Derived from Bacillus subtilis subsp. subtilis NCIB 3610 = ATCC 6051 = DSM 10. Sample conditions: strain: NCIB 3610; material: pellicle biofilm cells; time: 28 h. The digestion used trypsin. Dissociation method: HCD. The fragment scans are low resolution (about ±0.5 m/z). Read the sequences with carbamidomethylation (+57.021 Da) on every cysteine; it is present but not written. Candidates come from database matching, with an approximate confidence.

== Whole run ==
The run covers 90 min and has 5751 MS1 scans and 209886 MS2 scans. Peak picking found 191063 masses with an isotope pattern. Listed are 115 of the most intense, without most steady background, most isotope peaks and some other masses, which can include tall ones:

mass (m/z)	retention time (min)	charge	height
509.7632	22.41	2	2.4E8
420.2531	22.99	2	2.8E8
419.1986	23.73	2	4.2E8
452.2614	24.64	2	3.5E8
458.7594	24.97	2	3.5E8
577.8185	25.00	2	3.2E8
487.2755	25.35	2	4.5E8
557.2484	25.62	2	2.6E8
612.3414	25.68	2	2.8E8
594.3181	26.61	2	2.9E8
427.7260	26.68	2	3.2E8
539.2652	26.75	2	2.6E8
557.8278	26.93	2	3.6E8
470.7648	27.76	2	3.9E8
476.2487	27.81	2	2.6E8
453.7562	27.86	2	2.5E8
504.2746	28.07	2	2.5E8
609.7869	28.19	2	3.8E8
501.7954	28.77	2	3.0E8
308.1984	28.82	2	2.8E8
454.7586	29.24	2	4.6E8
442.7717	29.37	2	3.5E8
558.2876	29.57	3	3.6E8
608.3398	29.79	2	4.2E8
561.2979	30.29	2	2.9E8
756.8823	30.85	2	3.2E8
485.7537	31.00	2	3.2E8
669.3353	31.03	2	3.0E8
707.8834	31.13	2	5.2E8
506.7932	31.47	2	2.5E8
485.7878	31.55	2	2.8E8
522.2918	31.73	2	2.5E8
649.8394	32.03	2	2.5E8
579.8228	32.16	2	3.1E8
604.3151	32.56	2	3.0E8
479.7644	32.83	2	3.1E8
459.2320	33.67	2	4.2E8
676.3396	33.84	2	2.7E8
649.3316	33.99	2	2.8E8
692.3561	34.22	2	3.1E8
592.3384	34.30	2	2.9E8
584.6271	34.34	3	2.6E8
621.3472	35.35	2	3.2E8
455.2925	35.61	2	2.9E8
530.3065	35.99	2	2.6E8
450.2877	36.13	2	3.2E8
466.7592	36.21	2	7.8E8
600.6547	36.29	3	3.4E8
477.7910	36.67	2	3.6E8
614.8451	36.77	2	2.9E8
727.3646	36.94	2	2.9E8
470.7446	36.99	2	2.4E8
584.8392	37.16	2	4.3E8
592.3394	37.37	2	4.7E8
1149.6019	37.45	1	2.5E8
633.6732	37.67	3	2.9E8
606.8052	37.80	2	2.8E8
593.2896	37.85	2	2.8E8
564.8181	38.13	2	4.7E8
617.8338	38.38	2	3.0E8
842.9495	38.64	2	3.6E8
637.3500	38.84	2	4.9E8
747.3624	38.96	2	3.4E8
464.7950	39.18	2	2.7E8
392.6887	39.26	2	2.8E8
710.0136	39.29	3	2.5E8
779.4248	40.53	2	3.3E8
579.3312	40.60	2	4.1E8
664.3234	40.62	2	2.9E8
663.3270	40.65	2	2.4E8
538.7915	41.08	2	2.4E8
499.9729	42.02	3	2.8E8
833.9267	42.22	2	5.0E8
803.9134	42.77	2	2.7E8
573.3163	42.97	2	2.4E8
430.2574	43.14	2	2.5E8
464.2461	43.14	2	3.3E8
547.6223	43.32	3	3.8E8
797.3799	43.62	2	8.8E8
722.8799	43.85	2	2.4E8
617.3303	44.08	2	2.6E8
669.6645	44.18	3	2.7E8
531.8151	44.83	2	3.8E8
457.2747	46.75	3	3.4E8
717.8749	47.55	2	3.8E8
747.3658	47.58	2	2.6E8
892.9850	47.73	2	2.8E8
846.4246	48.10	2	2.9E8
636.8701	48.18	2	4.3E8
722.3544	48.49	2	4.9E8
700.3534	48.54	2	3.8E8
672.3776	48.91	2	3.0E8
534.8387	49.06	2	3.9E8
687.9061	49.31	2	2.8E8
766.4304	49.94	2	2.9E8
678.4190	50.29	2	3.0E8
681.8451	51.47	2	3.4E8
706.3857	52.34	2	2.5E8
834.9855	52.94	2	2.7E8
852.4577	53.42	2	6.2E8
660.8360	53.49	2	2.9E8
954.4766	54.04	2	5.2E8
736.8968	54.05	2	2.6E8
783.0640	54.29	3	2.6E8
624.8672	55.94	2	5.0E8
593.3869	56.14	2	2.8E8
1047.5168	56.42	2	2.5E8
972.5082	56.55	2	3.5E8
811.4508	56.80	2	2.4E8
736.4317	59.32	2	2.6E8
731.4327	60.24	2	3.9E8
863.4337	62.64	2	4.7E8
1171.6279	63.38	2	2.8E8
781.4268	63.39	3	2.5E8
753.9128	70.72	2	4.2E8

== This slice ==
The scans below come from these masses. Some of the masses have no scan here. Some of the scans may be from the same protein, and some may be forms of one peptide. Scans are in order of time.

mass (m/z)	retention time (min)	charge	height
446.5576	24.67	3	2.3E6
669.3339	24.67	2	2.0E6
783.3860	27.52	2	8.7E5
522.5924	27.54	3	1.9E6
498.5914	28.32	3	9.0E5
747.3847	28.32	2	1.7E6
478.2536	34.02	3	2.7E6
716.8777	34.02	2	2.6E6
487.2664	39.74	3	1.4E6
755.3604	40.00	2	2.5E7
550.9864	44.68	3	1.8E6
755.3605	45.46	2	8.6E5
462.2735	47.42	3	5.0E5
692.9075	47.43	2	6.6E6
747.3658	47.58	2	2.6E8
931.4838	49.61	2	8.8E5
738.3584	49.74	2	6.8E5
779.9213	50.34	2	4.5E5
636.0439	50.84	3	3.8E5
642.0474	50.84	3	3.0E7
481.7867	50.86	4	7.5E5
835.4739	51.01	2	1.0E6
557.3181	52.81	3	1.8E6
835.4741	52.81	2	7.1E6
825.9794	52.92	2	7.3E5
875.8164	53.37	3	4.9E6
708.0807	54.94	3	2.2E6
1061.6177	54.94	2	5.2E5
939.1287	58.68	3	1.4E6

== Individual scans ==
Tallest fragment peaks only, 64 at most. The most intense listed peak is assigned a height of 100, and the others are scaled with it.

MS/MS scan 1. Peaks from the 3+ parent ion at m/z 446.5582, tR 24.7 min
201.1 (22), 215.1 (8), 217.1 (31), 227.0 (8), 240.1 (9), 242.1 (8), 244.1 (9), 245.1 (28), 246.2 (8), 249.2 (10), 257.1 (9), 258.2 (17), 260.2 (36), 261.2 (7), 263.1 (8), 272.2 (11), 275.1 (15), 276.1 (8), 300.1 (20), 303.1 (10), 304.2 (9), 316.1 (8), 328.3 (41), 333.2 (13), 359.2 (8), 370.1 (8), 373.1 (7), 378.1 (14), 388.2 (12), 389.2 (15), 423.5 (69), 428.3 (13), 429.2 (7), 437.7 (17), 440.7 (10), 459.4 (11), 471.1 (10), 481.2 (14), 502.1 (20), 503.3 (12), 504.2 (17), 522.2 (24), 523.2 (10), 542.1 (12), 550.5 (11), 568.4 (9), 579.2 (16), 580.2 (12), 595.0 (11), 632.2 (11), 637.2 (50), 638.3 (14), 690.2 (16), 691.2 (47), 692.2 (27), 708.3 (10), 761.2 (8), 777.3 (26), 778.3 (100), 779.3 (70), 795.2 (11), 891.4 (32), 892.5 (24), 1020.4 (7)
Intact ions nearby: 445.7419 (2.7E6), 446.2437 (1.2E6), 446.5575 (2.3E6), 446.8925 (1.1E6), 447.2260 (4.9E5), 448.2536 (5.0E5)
Top hit: LADENSADVYLK
How sure: 99%
Competing matches: n/a
From: Cysteine synthase (cysK, P37887)
Peak identities:
242.1: y2-H2O
260.2: y2
272.2: a3 or b5^2
300.1: b3
423.5: y3
440.7: prec-H2O^3
522.2: y4
523.2: y4 M+1
637.2: y5
638.3: y5 M+1
708.3: y6
795.2: y7
1020.4: y9-H2O

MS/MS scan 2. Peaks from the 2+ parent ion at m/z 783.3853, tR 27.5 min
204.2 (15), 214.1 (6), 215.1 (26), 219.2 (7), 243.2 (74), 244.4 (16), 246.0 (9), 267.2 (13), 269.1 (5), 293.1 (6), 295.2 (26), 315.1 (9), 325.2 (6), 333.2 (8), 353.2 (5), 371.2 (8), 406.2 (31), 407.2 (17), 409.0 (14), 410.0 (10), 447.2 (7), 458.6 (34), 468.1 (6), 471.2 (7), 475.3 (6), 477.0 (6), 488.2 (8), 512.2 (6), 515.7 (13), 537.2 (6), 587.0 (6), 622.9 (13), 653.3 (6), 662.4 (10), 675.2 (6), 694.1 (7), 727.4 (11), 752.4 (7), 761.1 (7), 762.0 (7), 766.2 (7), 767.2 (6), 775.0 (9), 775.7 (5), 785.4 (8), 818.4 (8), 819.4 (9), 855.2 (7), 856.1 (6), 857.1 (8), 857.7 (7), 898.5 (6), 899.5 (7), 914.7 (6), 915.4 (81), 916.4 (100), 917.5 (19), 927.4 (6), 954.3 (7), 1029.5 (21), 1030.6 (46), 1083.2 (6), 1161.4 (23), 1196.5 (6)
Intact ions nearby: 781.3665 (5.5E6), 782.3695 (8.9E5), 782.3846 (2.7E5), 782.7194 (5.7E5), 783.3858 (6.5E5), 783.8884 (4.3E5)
Top hit: LEYMNPGSSVK(but)DR
How sure: 85%
Competing matches: n/a
From: Cysteine synthase (cysK, P37887)
Peak identities:
215.1: a2
243.2: b2
406.2: b3
458.6: y8^2
471.2: y3-NH3
488.2: y3
515.7: y9^2
537.2: b4
662.4: y11^2
818.4: y7
898.5: y8-NH3
915.4: y8
1029.5: y9

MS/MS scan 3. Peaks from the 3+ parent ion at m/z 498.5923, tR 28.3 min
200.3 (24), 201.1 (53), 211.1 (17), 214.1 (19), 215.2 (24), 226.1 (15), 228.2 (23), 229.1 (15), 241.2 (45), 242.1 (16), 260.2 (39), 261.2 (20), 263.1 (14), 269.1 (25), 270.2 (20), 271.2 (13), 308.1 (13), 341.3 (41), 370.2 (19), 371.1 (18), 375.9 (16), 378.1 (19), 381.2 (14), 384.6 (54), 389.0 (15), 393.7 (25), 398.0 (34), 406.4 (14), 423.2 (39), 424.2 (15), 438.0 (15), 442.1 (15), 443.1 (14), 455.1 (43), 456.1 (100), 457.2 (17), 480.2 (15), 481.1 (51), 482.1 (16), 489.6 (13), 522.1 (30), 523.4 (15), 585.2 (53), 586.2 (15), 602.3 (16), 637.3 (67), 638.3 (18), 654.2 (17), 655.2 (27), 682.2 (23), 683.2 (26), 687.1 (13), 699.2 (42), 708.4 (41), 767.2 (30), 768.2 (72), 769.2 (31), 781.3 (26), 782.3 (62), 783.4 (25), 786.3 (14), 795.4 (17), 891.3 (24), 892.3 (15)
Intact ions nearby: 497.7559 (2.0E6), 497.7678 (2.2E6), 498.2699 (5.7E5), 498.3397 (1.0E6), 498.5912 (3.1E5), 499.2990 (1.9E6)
Compared with scan 1, this peptide measures about 156.10 Da heavier. Recurring here: that scan's y2, y3, y4, y5, y6 and y7. Moved by the same mass: that scan's b3 to 456.1 (b4 here).
Top hit: RLADENSADVYLK
How sure: 99%
Competing matches: n/a
From: Cysteine synthase (cysK, P37887)
Peak identities:
260.2: y2
341.3: b3
393.7: b7^2
398.0: y7^2
423.2: y3
424.2: y3 M+1
455.1: y8^2
456.1: b4
457.2: b4 M+1
522.1: y4
585.2: b5
586.2: b5 M+1
637.3: y5
638.3: y5 M+1
699.2: b6
708.4: y6
786.3: b7
795.4: y7

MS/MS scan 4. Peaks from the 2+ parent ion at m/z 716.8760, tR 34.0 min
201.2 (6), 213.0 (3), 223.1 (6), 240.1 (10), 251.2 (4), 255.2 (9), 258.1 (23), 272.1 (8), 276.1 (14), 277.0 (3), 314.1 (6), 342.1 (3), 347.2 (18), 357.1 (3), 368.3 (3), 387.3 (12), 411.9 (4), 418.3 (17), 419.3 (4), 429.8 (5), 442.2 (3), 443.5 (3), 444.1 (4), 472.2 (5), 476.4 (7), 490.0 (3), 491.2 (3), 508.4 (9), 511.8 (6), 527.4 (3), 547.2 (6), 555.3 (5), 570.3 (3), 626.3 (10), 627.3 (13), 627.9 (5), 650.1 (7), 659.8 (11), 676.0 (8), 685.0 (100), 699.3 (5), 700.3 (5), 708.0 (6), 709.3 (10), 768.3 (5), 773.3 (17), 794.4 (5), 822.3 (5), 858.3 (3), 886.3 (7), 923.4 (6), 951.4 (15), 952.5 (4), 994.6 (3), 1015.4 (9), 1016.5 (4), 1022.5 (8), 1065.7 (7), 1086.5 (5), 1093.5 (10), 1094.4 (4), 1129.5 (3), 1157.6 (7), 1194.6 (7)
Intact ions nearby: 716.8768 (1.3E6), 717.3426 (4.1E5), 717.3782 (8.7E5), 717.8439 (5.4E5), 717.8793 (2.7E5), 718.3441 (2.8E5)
Top hit: DRIGLAM(ox)IEAAEK
How sure: 99%
Competing matches: n/a
From: Cysteine synthase (cysK, P37887)
Peak identities:
255.2: b2-NH3
258.1: y2-H2O
272.1: b2
276.1: y2
347.2: y3
357.1: a3
368.3: b3-NH3
387.3: b7^2
418.3: y4
419.3: y4 M+1
442.2: b4
508.4: b9^2
527.4: a5
547.2: y5
555.3: b5
626.3: b6
659.8: y12^2
773.3: b7
886.3: b8
1015.4: b9
1016.5: b9 M+1
1086.5: b10
1129.5: a11
1157.6: b11

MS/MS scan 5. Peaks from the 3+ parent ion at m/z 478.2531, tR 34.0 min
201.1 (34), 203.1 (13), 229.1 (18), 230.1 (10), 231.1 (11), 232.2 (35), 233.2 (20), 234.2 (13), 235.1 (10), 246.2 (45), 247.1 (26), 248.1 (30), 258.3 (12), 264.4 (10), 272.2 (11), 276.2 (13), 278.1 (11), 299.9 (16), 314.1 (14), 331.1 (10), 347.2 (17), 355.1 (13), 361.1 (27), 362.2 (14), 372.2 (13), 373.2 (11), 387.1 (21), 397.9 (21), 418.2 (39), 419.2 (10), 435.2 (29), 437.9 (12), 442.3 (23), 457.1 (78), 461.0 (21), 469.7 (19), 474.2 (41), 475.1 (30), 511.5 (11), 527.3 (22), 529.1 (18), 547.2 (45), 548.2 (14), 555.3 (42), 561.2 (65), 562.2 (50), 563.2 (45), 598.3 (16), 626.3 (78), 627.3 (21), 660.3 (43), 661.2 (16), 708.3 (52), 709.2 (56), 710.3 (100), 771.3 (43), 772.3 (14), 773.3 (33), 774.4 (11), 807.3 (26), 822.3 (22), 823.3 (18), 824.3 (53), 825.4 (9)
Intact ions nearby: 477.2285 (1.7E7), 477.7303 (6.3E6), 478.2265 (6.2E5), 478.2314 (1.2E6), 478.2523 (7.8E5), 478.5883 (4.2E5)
Same neutral mass as scan 4, in a different charge state and at about the same time. The peaks in common include scan 4's b5, b6, b7, b7^2, y2, y3, y4 and y5.
Top hit: DRIGLAM(ox)IEAAEK
How sure: 99%
Competing matches: n/a
From: Cysteine synthase (cysK, P37887)
Peak identities:
276.2: y2
278.1: b5^2
314.1: b6^2
347.2: y3
387.1: b7^2
418.2: y4
419.2: y4 M+1
442.3: b4
527.3: a5
547.2: y5
548.2: y5 M+1
555.3: b5
626.3: b6
627.3: b6 M+1
660.3: y6
661.2: y6 M+1
773.3: b7
774.4: b7 M+1
807.3: y7

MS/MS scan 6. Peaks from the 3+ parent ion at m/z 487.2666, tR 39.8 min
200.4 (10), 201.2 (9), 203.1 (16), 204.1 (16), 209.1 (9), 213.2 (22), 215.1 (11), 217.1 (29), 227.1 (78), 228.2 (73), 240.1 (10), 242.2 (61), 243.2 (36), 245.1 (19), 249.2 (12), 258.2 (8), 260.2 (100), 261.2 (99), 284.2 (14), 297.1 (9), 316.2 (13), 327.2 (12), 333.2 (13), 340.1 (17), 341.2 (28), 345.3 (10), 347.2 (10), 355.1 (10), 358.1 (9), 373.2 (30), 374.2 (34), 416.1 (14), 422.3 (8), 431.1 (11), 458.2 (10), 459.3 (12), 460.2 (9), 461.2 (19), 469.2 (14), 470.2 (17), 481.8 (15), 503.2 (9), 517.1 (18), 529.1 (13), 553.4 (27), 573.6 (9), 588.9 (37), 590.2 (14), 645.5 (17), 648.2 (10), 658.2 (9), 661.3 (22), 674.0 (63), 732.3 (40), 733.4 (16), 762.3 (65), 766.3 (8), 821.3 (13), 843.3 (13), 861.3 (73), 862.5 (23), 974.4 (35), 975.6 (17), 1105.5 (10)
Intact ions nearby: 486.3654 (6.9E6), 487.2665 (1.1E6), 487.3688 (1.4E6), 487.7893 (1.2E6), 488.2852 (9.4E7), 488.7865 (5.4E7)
Top hit: IGLAMIEAAEKEGK
How sure: 99%
Competing matches: n/a
From: Cysteine synthase (cysK, P37887)
Peak identities:
204.1: y2
284.2: b3
327.2: a4
333.2: y3
355.1: b4
431.1: y8^2
458.2: a5
461.2: y4
553.4: y10^2
588.9: y11^2
590.2: y5
645.5: y12^2
648.2: b13-H2O^2
661.3: y6
674.0: y13^2
732.3: y7
733.4: y7 M+1
861.3: y8
862.5: y8 M+1
974.4: y9
975.6: y9 M+1
1105.5: y10

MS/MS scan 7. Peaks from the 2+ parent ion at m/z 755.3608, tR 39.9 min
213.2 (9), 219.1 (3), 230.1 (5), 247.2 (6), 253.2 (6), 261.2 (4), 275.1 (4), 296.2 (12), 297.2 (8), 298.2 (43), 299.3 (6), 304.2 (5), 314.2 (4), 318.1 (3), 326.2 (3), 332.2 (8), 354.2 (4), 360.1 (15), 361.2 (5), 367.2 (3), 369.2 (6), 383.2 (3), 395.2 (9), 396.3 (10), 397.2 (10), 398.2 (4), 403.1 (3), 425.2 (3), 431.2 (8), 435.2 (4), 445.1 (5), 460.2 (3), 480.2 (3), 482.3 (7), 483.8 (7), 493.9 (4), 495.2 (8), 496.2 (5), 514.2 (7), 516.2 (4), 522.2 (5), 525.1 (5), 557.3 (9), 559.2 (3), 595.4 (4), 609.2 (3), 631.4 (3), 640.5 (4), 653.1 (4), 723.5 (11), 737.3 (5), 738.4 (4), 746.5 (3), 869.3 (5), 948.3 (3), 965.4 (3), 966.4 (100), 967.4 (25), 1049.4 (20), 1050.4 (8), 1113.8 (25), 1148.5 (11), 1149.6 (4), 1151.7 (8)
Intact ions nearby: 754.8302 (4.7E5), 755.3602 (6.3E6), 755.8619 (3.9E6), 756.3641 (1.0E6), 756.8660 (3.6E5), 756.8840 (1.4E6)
Top hit: AILVM(ox)PDTMSMER
How sure: 99%
Competing matches: n/a
From: Cysteine synthase (cysK, P37887)
Peak identities:
298.2: b3
304.2: y2
397.2: b4
398.2: b4 M+1
516.2: a5
522.2: y4
557.3: y9^2
653.1: y5
737.3: y6-NH3
869.3: y7
948.3: y8-H2O
966.4: y8
967.4: y8 M+1

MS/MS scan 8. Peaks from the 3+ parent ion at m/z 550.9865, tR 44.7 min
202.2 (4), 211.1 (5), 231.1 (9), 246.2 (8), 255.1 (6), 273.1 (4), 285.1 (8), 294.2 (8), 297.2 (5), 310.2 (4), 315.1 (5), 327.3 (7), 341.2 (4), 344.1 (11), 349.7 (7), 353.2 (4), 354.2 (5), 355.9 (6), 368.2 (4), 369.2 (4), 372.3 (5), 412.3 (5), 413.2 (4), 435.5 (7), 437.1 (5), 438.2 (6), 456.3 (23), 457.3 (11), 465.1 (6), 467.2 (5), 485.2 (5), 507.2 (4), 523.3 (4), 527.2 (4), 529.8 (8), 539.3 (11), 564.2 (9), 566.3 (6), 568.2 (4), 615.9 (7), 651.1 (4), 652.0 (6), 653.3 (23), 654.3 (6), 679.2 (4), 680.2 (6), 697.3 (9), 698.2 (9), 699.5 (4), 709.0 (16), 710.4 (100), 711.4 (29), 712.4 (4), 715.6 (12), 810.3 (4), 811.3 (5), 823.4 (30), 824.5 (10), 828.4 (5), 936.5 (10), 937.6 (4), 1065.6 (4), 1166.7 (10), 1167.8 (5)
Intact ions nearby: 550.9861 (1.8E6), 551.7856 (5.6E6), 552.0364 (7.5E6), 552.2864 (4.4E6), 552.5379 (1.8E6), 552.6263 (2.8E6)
Top hit: VANSITELIGNT(-h2o)PIVK
How sure: 85%
Competing matches: n/a
From: Cysteine synthase (cysK, P37887)
Peak identities:
246.2: y2
285.1: b3
341.2: y3-H2O
344.1: a4
354.2: b4-H2O
372.3: b4
412.3: y8^2
456.3: y4
467.2: b5-H2O
485.2: b5
539.3: y5
568.2: b6-H2O
653.3: y6
654.3: y6 M+1
697.3: b7-H2O
698.2: b7-NH3
710.4: y7
711.4: y7 M+1
823.4: y8
824.5: y8 M+1
828.4: b8
936.5: y9
937.6: y9 M+1
1065.6: y10
1166.7: y11
1167.8: y11 M+1

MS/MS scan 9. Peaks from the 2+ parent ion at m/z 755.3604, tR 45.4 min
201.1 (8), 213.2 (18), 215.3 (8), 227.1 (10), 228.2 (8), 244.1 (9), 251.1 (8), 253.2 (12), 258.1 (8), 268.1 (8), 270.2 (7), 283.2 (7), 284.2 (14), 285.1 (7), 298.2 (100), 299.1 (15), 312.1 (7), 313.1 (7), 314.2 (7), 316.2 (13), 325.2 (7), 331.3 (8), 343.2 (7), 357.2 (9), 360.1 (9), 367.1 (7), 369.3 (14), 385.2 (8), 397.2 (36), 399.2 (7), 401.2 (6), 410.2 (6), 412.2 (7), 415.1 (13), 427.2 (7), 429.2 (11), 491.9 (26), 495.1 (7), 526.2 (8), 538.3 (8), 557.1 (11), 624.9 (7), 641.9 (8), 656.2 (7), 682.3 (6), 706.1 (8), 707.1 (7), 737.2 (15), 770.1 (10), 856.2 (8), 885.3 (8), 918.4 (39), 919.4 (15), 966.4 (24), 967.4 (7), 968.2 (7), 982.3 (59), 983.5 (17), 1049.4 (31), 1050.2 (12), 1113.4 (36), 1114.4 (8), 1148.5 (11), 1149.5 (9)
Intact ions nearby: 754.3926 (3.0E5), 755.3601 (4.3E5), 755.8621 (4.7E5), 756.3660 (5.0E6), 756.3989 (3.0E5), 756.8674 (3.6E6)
Same precursor as scan 7, but 5 min later. A modification may sit on another residue here, which would move the fragments between the two sites. Recurring here: scan 7's b3, b4 and y9^2.
Top hit: AILVMPDTMSM(ox)ER
How sure: 80%
Competing matches: AILVMPDTM(ox)SMER [15%]
The doubt is over which residue is modified.
From: Cysteine synthase (cysK, P37887)
Peak identities (best match):
270.2: a3
298.2: b3
369.3: a4
397.2: b4
491.9: y8^2
538.3: y4
557.1: y9^2
770.1: y6
885.3: y7
982.3: y8
983.5: y8 M+1
1113.4: y9
1114.4: y9 M+1

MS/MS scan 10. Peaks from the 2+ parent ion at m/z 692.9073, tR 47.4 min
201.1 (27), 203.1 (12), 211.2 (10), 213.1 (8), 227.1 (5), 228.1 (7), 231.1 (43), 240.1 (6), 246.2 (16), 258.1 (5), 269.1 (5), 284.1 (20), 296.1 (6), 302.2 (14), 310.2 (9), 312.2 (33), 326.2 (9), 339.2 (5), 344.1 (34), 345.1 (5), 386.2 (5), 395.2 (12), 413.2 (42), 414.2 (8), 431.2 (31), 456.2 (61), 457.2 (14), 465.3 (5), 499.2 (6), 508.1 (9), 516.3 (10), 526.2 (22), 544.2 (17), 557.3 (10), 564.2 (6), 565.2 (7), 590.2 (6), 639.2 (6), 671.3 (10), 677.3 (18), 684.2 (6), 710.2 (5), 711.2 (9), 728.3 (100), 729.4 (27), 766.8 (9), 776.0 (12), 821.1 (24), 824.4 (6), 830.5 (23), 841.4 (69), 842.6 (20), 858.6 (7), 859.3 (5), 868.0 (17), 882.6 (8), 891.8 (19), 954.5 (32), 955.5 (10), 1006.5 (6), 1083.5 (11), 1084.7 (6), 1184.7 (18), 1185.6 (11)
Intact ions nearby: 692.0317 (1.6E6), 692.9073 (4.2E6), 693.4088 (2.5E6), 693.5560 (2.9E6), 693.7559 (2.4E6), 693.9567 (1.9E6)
Relative to scan 8, this peptide measures about 266.14 Da lighter. Recurring here: that scan's y2 and y4. Moved by the same mass: that scan's y8 to 557.3 (y5 here).
Top hit: SITELIGNTPIVK
How sure: 99%
Competing matches: n/a
From: Cysteine synthase (cysK, P37887)
Peak identities:
201.1: b2
228.1: y2-H2O
246.2: y2
284.1: b3-H2O
302.2: b3
413.2: b4-H2O
414.2: b4-H2O M+1
431.2: b4
456.2: y4
457.2: y4 M+1
516.3: a5
526.2: b5-H2O
544.2: b5
557.3: y5
639.2: b6-H2O
671.3: y6
728.3: y7
729.4: y7 M+1
824.4: y8-NH3
841.4: y8
954.5: y9
955.5: y9 M+1
1083.5: y10
1084.7: y10 M+1
1184.7: y11
1185.6: y11 M+1

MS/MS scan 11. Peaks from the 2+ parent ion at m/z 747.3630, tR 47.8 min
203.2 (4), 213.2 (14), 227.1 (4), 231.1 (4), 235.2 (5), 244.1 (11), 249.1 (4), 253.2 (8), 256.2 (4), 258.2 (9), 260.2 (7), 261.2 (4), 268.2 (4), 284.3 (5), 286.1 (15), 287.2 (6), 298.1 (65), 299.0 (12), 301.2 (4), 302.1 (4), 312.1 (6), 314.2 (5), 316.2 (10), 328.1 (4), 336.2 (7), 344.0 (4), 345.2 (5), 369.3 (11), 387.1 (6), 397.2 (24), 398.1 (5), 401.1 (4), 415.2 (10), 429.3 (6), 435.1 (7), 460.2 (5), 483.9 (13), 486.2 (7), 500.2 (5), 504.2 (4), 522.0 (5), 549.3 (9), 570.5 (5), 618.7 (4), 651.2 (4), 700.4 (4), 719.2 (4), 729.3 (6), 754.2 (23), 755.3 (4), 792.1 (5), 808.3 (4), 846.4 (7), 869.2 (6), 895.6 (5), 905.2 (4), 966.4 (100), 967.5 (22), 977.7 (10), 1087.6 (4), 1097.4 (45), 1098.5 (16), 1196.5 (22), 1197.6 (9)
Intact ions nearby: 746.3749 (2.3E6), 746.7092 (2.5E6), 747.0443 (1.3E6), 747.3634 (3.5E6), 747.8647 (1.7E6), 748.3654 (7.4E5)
Compared with scan 7, the neutral mass is about 16.00 Da lighter. Recurring here: scan 7's b3, b4, y7 and y8. Shifted by that mass, divided by the ion's charge: that scan's y9^2 to 549.3.
Top hit: AILVMPDTMSMER
How sure: 99%
Competing matches: n/a
From: Cysteine synthase (cysK, P37887)
Peak identities:
286.1: y2-H2O
298.1: b3
369.3: a4
397.2: b4
398.1: b4 M+1
483.9: y8^2
500.2: a5
504.2: y4-H2O
549.3: y9^2
754.2: y6
755.3: y6 M+1
869.2: y7
966.4: y8
967.5: y8 M+1
1097.4: y9
1098.5: y9 M+1
1196.5: y10
1197.6: y10 M+1

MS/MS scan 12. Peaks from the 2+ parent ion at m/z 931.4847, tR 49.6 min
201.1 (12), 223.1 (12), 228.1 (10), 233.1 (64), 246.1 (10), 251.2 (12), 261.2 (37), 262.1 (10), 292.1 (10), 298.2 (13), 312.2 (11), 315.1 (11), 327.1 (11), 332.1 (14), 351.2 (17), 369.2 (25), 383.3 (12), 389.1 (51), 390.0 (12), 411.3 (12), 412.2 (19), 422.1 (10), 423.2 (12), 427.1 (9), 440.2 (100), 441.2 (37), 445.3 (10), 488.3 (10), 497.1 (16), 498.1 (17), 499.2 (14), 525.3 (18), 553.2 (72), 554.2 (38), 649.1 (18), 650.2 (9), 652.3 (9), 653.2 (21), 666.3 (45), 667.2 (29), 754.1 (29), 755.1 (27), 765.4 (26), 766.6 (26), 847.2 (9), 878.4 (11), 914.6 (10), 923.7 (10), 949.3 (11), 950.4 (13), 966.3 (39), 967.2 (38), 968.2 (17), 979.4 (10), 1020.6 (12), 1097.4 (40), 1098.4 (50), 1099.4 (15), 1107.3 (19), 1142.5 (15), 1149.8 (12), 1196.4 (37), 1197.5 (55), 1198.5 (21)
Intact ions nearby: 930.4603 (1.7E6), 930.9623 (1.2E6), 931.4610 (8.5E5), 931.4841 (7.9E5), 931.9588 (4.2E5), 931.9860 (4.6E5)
Compared with scan 11, the neutral mass is about 368.24 Da heavier. The peaks in common include that scan's y6, y8, y9 and y10. Shifted by that mass: that scan's b3 to 666.3 (b6 here), b4 to 765.4 (b7 here).
Top hit: GLK(but)AILVMPDTMSMER
How sure: 90%
Competing matches: n/a
From: Cysteine synthase (cysK, P37887)
Peak identities:
351.2: b3-H2O
369.2: b3
412.2: a4
422.1: b4-H2O
423.2: b4-NH3
440.2: b4
441.2: b4 M+1
525.3: a5
553.2: b5
653.2: y5
666.3: b6
754.1: y6
765.4: b7
878.4: b8-H2O
966.3: y8
1097.4: y9
1196.4: y10

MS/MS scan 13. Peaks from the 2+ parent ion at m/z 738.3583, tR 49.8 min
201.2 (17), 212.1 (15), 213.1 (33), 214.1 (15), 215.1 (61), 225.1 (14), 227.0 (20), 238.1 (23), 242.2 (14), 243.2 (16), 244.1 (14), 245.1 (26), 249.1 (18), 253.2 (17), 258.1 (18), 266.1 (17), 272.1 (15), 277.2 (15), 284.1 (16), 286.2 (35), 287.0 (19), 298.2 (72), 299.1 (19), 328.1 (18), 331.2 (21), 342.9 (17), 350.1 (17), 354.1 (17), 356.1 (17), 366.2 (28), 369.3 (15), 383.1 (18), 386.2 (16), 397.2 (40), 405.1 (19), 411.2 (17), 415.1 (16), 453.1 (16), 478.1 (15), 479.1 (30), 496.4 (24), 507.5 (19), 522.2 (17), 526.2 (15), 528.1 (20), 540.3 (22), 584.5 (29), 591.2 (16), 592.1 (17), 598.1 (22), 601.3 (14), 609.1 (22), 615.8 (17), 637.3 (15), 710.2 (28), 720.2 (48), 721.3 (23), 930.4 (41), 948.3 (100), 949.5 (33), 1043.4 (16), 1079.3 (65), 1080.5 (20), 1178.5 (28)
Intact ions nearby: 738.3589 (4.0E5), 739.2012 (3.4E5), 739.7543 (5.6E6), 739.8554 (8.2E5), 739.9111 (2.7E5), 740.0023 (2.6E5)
Top hit: AILVMPDT(-h2o)MSMER
How sure: 20%
Competing matches: AILVMPD(-h2o)TMSMER [10%]
The doubt is over which residue is modified.
From: Cysteine synthase (cysK, P37887), if the peptide is right
Peak identities (best match):
298.2: b3
369.3: a4
397.2: b4
522.2: y4
540.3: y9^2
948.3: y8
949.5: y8 M+1
1079.3: y9
1080.5: y9 M+1
1178.5: y10

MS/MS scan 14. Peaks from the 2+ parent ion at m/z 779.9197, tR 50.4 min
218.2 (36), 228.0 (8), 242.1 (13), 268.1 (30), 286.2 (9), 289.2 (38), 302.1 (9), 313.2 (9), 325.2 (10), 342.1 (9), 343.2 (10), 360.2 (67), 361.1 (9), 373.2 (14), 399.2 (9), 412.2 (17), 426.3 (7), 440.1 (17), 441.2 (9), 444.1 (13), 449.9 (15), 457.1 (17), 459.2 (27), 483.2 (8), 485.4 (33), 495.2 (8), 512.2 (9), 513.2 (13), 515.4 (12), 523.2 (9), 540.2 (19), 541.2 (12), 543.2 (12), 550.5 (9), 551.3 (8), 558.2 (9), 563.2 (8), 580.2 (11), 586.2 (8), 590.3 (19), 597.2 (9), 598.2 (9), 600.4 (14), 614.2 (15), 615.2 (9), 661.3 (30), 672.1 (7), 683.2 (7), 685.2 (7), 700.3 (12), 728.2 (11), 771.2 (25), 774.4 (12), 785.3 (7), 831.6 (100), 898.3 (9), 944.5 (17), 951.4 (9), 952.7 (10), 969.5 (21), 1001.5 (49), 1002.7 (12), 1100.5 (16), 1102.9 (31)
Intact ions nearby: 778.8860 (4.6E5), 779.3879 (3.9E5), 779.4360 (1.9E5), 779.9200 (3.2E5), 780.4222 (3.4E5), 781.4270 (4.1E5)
Top hit: PTSGNTGIGLAMVAAAK
How sure: 99%
Competing matches: n/a
From: Cysteine synthase (cysK, P37887)
Peak identities:
218.2: y2
268.1: b3-H2O
286.2: b3
289.2: y3
325.2: b4-H2O
342.1: y4-H2O
343.2: b4
360.2: y4
361.1: y4 M+1
440.1: b5-NH3
457.1: b5
459.2: y5
540.2: b6-H2O
558.2: b6
590.3: y6
597.2: b7-H2O
598.2: b7-NH3
615.2: b7
661.3: y7
672.1: y15-H2O^2
728.2: b8
771.2: prec-H2O^2
774.4: y8
785.3: b9
831.6: y9
944.5: y10
951.4: b11-H2O
969.5: b11
1001.5: y11
1002.7: y11 M+1
1100.5: b12

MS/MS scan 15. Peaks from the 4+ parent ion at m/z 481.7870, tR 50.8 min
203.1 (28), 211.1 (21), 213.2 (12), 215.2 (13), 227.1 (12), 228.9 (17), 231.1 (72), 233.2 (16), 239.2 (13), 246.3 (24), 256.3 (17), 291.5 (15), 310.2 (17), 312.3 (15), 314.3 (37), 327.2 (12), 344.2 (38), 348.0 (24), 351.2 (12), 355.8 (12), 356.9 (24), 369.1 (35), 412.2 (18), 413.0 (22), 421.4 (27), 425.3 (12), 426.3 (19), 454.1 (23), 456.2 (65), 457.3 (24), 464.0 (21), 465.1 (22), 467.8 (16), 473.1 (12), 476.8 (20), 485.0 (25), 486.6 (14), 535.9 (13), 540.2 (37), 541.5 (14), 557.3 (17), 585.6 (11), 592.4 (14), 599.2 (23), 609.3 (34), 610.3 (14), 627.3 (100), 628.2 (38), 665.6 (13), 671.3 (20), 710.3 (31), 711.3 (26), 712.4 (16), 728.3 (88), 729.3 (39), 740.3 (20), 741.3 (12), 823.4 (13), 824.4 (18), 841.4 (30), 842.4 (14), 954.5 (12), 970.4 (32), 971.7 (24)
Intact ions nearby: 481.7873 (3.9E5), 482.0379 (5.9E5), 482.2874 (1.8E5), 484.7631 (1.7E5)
Against scan 10, this peptide measures about 539.32 Da heavier. Recurring here: scan 10's y4, y5, y6, y7 and y9. Moved by the same mass: scan 10's b2 to 740.3 (b7 here), b4 to 970.4 (b9 here).
Top hit: VRVANSITELIGNTPIVK
How sure: 99%
Competing matches: n/a
From: Cysteine synthase (cysK, P37887)
Peak identities:
314.3: b6^2
421.4: y8^2 or b8^2
426.3: b4
456.2: y4
457.3: y4 M+1
540.2: b5
557.3: y5
599.2: b11^2 or a6
609.3: b6-H2O or y17^3
627.3: b6 or b12^2
671.3: y6
728.3: y7
729.3: y7 M+1
740.3: b7
741.3: b7 M+1
823.4: b8-H2O or y8-H2O
824.4: b8-NH3 or y8-NH3
841.4: y8 or b8
954.5: y9
970.4: b9

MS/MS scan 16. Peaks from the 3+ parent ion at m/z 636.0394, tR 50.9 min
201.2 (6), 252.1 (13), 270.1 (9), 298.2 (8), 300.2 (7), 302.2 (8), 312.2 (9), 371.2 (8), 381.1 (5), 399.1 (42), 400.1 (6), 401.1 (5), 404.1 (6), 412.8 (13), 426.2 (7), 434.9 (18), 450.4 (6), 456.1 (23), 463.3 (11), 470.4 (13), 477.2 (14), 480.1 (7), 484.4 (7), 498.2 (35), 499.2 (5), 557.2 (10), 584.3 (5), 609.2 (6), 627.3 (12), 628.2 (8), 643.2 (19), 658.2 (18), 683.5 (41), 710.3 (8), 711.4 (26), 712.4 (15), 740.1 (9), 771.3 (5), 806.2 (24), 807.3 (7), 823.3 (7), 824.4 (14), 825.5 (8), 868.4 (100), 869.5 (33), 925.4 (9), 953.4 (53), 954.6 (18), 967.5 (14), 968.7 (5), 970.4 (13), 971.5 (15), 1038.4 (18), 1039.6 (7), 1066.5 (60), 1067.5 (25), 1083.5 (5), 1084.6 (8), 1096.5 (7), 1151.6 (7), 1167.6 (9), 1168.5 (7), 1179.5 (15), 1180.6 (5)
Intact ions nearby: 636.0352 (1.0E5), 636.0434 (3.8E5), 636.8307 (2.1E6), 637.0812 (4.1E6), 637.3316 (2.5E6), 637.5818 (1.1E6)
Top hit: VRVANSIT(-h2o)ELIGNTPIVK
How sure: 65%
Competing matches: VRVANSITELIGNT(-h2o)PIVK [10%]; VRVANS(-h2o)ITELIGNTPIVK [5%]
The doubt is over which residue is modified.
From: Cysteine synthase (cysK, P37887)
Peak identities (best match):
371.2: b7^2
426.2: b4
477.2: b9^2
557.2: y5
627.3: b6
683.5: y13^2
710.3: y7-H2O
711.4: y7-NH3
712.4: y7-NH3 M+1
824.4: y8-NH3
825.5: y8-NH3 M+1
1083.5: y10

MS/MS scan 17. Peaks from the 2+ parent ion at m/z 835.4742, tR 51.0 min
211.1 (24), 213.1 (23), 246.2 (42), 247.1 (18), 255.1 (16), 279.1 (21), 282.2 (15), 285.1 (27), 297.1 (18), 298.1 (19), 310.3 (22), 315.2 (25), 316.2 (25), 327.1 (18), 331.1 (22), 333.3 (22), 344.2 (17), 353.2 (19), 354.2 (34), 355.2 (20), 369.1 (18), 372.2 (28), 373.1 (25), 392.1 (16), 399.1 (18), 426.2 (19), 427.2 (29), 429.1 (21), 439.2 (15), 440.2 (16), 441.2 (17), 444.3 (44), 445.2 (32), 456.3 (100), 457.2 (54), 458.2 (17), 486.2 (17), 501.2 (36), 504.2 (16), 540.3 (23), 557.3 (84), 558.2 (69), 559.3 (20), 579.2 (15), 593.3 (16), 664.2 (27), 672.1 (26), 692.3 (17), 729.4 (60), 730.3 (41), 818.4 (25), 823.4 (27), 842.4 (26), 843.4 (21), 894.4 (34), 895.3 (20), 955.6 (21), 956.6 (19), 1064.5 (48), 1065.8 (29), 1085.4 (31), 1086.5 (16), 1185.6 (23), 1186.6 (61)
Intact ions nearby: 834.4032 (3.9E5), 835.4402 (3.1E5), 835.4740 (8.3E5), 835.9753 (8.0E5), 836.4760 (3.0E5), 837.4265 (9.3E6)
Compared with scan 8, the neutral mass is about 19.00 Da heavier. Recurring here: scan 8's b3, b4, y2 and y4. Moved by the same mass: scan 8's y6 to 672.1, y7 to 729.4, y8 to 842.4, y9 to 955.6, y11 to 1185.6.
Top hit: VANSITELIGN(deam)TPIVK
How sure: 95%
Competing matches: n/a
From: Cysteine synthase (cysK, P37887)
Peak identities:
246.2: y2
285.1: b3
344.2: a4
354.2: b4-H2O
372.2: b4
439.2: y4-NH3
456.3: y4
540.3: y5-NH3
557.3: y5
593.3: y11^2
672.1: y6
729.4: y7
842.4: y8
955.6: y9
1185.6: y11

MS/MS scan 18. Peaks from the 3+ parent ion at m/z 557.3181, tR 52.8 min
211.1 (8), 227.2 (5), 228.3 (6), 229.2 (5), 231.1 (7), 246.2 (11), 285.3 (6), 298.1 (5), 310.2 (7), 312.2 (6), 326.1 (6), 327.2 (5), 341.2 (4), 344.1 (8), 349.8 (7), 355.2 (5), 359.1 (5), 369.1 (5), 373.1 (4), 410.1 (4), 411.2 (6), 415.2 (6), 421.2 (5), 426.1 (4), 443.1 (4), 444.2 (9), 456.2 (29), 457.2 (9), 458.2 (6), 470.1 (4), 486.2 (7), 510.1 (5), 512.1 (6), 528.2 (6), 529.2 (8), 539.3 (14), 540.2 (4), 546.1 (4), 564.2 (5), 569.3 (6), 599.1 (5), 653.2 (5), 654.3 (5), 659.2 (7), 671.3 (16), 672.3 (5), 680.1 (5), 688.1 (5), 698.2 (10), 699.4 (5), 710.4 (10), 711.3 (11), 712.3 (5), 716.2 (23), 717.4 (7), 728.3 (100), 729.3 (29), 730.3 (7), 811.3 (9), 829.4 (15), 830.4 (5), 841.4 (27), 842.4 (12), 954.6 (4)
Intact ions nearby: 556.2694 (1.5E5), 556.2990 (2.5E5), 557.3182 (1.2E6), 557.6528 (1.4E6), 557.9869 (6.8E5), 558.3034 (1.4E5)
Compared with scan 15, the neutral mass is about 254.19 Da lighter. The peaks in common include scan 15's y4, y6, y7 and y9. Moved by the same mass: that scan's b7 to 486.2 (b5 here), b9 to 716.2 (b7 here).
Top hit: VAN(deam)SITELIGNTPIVK
How sure: 90%
Competing matches: n/a
From: Cysteine synthase (cysK, P37887)
Peak identities:
246.2: y2
359.1: y3
373.1: b4
415.2: b8^2
421.2: y8^2
456.2: y4
457.2: y4 M+1
486.2: b5
539.3: y5-H2O
654.3: y6-NH3
671.3: y6
672.3: y6 M+1
698.2: b7-H2O
710.4: y7-H2O
711.3: y7-NH3
712.3: y7-NH3 M+1
716.2: b7
717.4: b7 M+1
728.3: y7
729.3: y7 M+1
811.3: b8-H2O
829.4: b8
830.4: b8 M+1
841.4: y8
842.4: y8 M+1
954.6: y9

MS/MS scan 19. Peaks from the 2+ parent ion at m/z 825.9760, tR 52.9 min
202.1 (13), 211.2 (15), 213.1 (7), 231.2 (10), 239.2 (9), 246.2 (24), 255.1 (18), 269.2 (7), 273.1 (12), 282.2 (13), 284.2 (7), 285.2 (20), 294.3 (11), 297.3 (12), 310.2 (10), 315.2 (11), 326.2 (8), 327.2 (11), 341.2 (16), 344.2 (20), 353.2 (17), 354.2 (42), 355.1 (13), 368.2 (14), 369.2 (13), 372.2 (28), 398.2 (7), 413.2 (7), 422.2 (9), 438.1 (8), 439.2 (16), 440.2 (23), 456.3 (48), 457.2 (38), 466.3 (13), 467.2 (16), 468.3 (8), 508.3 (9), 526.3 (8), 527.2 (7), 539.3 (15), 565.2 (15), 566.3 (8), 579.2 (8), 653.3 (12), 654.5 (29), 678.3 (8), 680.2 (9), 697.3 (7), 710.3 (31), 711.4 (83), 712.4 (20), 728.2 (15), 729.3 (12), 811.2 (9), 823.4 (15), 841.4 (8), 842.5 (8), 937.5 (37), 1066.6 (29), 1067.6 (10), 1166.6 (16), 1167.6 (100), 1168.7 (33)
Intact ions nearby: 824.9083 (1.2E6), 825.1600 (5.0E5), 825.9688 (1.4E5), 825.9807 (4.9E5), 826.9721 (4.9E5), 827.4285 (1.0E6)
Top hit: not identified

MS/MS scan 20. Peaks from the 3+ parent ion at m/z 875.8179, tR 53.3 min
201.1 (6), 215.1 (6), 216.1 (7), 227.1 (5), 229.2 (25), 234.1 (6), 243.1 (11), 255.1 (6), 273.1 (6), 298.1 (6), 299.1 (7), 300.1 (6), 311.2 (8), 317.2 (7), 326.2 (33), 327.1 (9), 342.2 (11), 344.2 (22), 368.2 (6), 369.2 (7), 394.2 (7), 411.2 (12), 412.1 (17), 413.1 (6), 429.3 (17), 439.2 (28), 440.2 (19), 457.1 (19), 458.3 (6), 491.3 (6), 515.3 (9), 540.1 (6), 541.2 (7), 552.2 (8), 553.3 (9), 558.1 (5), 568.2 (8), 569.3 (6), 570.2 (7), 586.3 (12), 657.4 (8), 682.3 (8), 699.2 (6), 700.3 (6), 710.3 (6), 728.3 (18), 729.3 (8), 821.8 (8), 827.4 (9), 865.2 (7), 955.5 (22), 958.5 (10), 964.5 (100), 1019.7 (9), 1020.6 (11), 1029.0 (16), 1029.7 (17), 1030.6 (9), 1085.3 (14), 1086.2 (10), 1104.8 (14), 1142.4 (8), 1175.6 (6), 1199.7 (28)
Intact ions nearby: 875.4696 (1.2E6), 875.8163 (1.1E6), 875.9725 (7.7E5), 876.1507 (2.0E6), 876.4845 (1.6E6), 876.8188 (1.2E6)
Top hit: AGNTIIEPTSGNTGIGLAMVAAAK(but)GLK
How sure: 85%
Competing matches: n/a
From: Cysteine synthase (cysK, P37887)
Peak identities:
215.1: a3
229.2: b5^2
243.1: b3 or y2-NH3
299.1: y3-H2O
317.2: y3
326.2: b4-H2O
344.2: b4
429.3: a5
439.2: b5-H2O
457.1: b5
458.3: b5 M+1
515.3: y4
552.2: b6-H2O
553.3: b6-NH3
570.2: b6
586.3: y5
657.4: y6 or b14^2
682.3: b7-NH3
699.2: b7
728.3: y7
729.3: y7 M+1
827.4: y8
865.2: y18^2
958.5: y9
964.5: y20^2
1020.6: b22^2
1029.0: y21^2
1029.7: y10
1030.6: y10 M+1
1085.3: y22^2
1199.7: y12

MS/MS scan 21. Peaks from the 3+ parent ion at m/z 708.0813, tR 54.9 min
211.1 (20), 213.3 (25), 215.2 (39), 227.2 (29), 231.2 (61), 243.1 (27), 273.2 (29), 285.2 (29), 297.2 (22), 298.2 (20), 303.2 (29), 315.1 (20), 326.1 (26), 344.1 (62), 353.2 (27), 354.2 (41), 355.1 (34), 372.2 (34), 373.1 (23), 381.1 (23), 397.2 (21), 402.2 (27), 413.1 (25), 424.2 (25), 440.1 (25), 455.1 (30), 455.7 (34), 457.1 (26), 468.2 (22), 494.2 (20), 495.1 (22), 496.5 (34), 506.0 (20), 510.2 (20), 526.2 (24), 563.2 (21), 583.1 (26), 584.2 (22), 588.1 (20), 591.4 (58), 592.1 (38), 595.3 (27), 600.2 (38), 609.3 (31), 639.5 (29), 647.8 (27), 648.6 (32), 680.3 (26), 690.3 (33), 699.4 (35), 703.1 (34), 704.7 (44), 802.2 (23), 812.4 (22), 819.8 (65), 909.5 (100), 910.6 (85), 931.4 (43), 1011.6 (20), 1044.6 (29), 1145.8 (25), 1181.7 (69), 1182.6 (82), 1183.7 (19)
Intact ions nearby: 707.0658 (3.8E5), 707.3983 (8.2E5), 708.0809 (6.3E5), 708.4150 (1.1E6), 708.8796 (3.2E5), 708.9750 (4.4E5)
Against scan 17, this peptide measures about 452.29 Da heavier. Shared peaks include scan 17's b3 and b4. Shifted by that mass, divided by the ion's charge: scan 17's y7 to 1181.7 (y10 here), y11^2 to 819.8 (y14^2 here).
Top hit: VANSITELIGNTPIVK(but)LNR
How sure: 75%
Competing matches: n/a
From: Cysteine synthase (cysK, P37887), if the peptide is right
Peak identities:
285.2: b3
354.2: b4-H2O
372.2: b4
402.2: y3
468.2: b5-NH3
506.0: y8^2
563.2: y9^2
591.4: y10^2
600.2: y4
647.8: y11^2
699.4: y5
704.7: y12^2
812.4: y6
819.8: y14^2
909.5: y7
1181.7: y10

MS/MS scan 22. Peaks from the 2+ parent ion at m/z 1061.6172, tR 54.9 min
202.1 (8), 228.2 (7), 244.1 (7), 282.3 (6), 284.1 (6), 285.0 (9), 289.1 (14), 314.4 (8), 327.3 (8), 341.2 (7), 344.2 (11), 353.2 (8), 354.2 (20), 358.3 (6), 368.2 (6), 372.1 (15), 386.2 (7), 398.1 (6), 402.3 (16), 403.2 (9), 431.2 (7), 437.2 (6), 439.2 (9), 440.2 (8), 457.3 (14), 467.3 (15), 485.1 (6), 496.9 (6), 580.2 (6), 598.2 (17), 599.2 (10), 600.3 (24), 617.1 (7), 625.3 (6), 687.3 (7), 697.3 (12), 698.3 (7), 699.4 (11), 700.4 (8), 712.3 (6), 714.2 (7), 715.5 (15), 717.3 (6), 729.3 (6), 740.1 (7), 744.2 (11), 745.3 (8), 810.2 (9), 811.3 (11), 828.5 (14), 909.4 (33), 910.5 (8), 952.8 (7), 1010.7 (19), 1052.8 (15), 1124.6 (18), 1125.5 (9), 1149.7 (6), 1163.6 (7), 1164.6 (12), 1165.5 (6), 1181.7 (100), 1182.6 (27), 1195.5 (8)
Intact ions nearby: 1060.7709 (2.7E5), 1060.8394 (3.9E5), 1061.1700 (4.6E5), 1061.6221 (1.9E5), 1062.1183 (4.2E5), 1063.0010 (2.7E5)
Against scan 17, this peptide measures about 452.29 Da heavier. Shared peaks include that scan's b3 and b4. Shifted by that mass: that scan's y6 to 1124.6 (y9 here), y7 to 1181.7 (y10 here).
Top hit: VANSITELIGNTPIVK(but)LNR
How sure: 90%
Competing matches: n/a
From: Cysteine synthase (cysK, P37887)
Peak identities:
285.0: b3
289.1: y2
344.2: a4
354.2: b4-H2O
372.1: b4
402.3: y3
457.3: a5
467.3: b5-H2O
485.1: b5
600.3: y4
687.3: a7
697.3: b7-H2O
699.4: y5
715.5: b7
810.2: b8-H2O
811.3: b8-NH3
828.5: b8
909.4: y7
910.5: y7 M+1
1010.7: y8
1052.8: prec-H2O^2
1124.6: y9
1125.5: y9 M+1
1163.6: y10-H2O
1164.6: y10-NH3
1165.5: y10-NH3 M+1
1181.7: y10
1182.6: y10 M+1
1195.5: b12-H2O

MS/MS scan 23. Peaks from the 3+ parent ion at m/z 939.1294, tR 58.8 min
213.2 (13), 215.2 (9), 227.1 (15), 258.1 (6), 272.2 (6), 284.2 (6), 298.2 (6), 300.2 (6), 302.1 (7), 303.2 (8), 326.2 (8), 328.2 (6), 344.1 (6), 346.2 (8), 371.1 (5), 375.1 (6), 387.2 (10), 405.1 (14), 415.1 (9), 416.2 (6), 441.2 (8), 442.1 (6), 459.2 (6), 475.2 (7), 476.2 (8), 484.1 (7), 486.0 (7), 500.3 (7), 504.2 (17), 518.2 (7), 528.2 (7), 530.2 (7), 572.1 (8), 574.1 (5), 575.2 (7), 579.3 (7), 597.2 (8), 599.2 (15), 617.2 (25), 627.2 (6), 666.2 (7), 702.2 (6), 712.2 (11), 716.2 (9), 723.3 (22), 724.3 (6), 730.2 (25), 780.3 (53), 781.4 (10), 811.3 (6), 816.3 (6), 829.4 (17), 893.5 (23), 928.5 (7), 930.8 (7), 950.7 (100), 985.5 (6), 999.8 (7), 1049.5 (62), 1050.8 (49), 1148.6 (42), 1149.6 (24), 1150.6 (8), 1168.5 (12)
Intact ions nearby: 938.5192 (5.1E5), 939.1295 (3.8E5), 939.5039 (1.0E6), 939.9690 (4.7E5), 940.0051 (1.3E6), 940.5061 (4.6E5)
Top hit: no peptide assigned

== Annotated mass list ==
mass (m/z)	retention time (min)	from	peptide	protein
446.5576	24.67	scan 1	LADENSADVYLK	cysK
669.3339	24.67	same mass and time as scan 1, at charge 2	LADENSADVYLK	cysK
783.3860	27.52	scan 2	LEYMNPGSSVK(but)DR	cysK
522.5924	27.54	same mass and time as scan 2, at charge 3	LEYMNPGSSVK(but)DR	cysK
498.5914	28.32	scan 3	RLADENSADVYLK	cysK
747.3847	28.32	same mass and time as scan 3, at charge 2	RLADENSADVYLK	cysK
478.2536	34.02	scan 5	DRIGLAM(ox)IEAAEK	cysK
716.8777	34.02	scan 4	DRIGLAM(ox)IEAAEK	cysK
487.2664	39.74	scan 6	IGLAMIEAAEKEGK	cysK
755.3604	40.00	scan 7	AILVM(ox)PDTMSMER	cysK
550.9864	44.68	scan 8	VANSITELIGNT(-h2o)PIVK	cysK
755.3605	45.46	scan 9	AILVMPDTMSM(ox)ER (site uncertain)	cysK
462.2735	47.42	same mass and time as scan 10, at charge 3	SITELIGNTPIVK	cysK
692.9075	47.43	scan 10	SITELIGNTPIVK	cysK
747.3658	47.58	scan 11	AILVMPDTMSMER	cysK
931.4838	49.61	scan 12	GLK(but)AILVMPDTMSMER	cysK
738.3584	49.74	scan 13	AILVMPDT(-h2o)MSMER (only a guess)	cysK, if the peptide is right
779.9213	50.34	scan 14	PTSGNTGIGLAMVAAAK	cysK
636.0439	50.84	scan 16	VRVANSIT(-h2o)ELIGNTPIVK (site uncertain)	cysK
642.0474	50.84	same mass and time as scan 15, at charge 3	VRVANSITELIGNTPIVK	cysK
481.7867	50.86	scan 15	VRVANSITELIGNTPIVK	cysK
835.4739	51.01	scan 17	VANSITELIGN(deam)TPIVK	cysK
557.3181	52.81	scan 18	VAN(deam)SITELIGNTPIVK	cysK
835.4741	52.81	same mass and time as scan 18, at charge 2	VAN(deam)SITELIGNTPIVK	cysK
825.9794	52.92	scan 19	unknown	-
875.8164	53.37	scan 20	AGNTIIEPTSGNTGIGLAMVAAAK(but)GLK	cysK
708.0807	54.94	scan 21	VANSITELIGNTPIVK(but)LNR (uncertain)	cysK, if the peptide is right
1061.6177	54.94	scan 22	VANSITELIGNTPIVK(but)LNR	cysK
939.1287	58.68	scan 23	unknown	-

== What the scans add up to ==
- Scans 1, 2, 3, 4, 5, 6, 7, 8, 9, 10, 11, 12, 14, 15, 16, 17, 18, 20 and 22: 13 peptides of Cysteine synthase (cysK, P37887). These scans cover residues 2-61 and 64-103 of its 308 residues. Scans 13 and 21 may belong here too.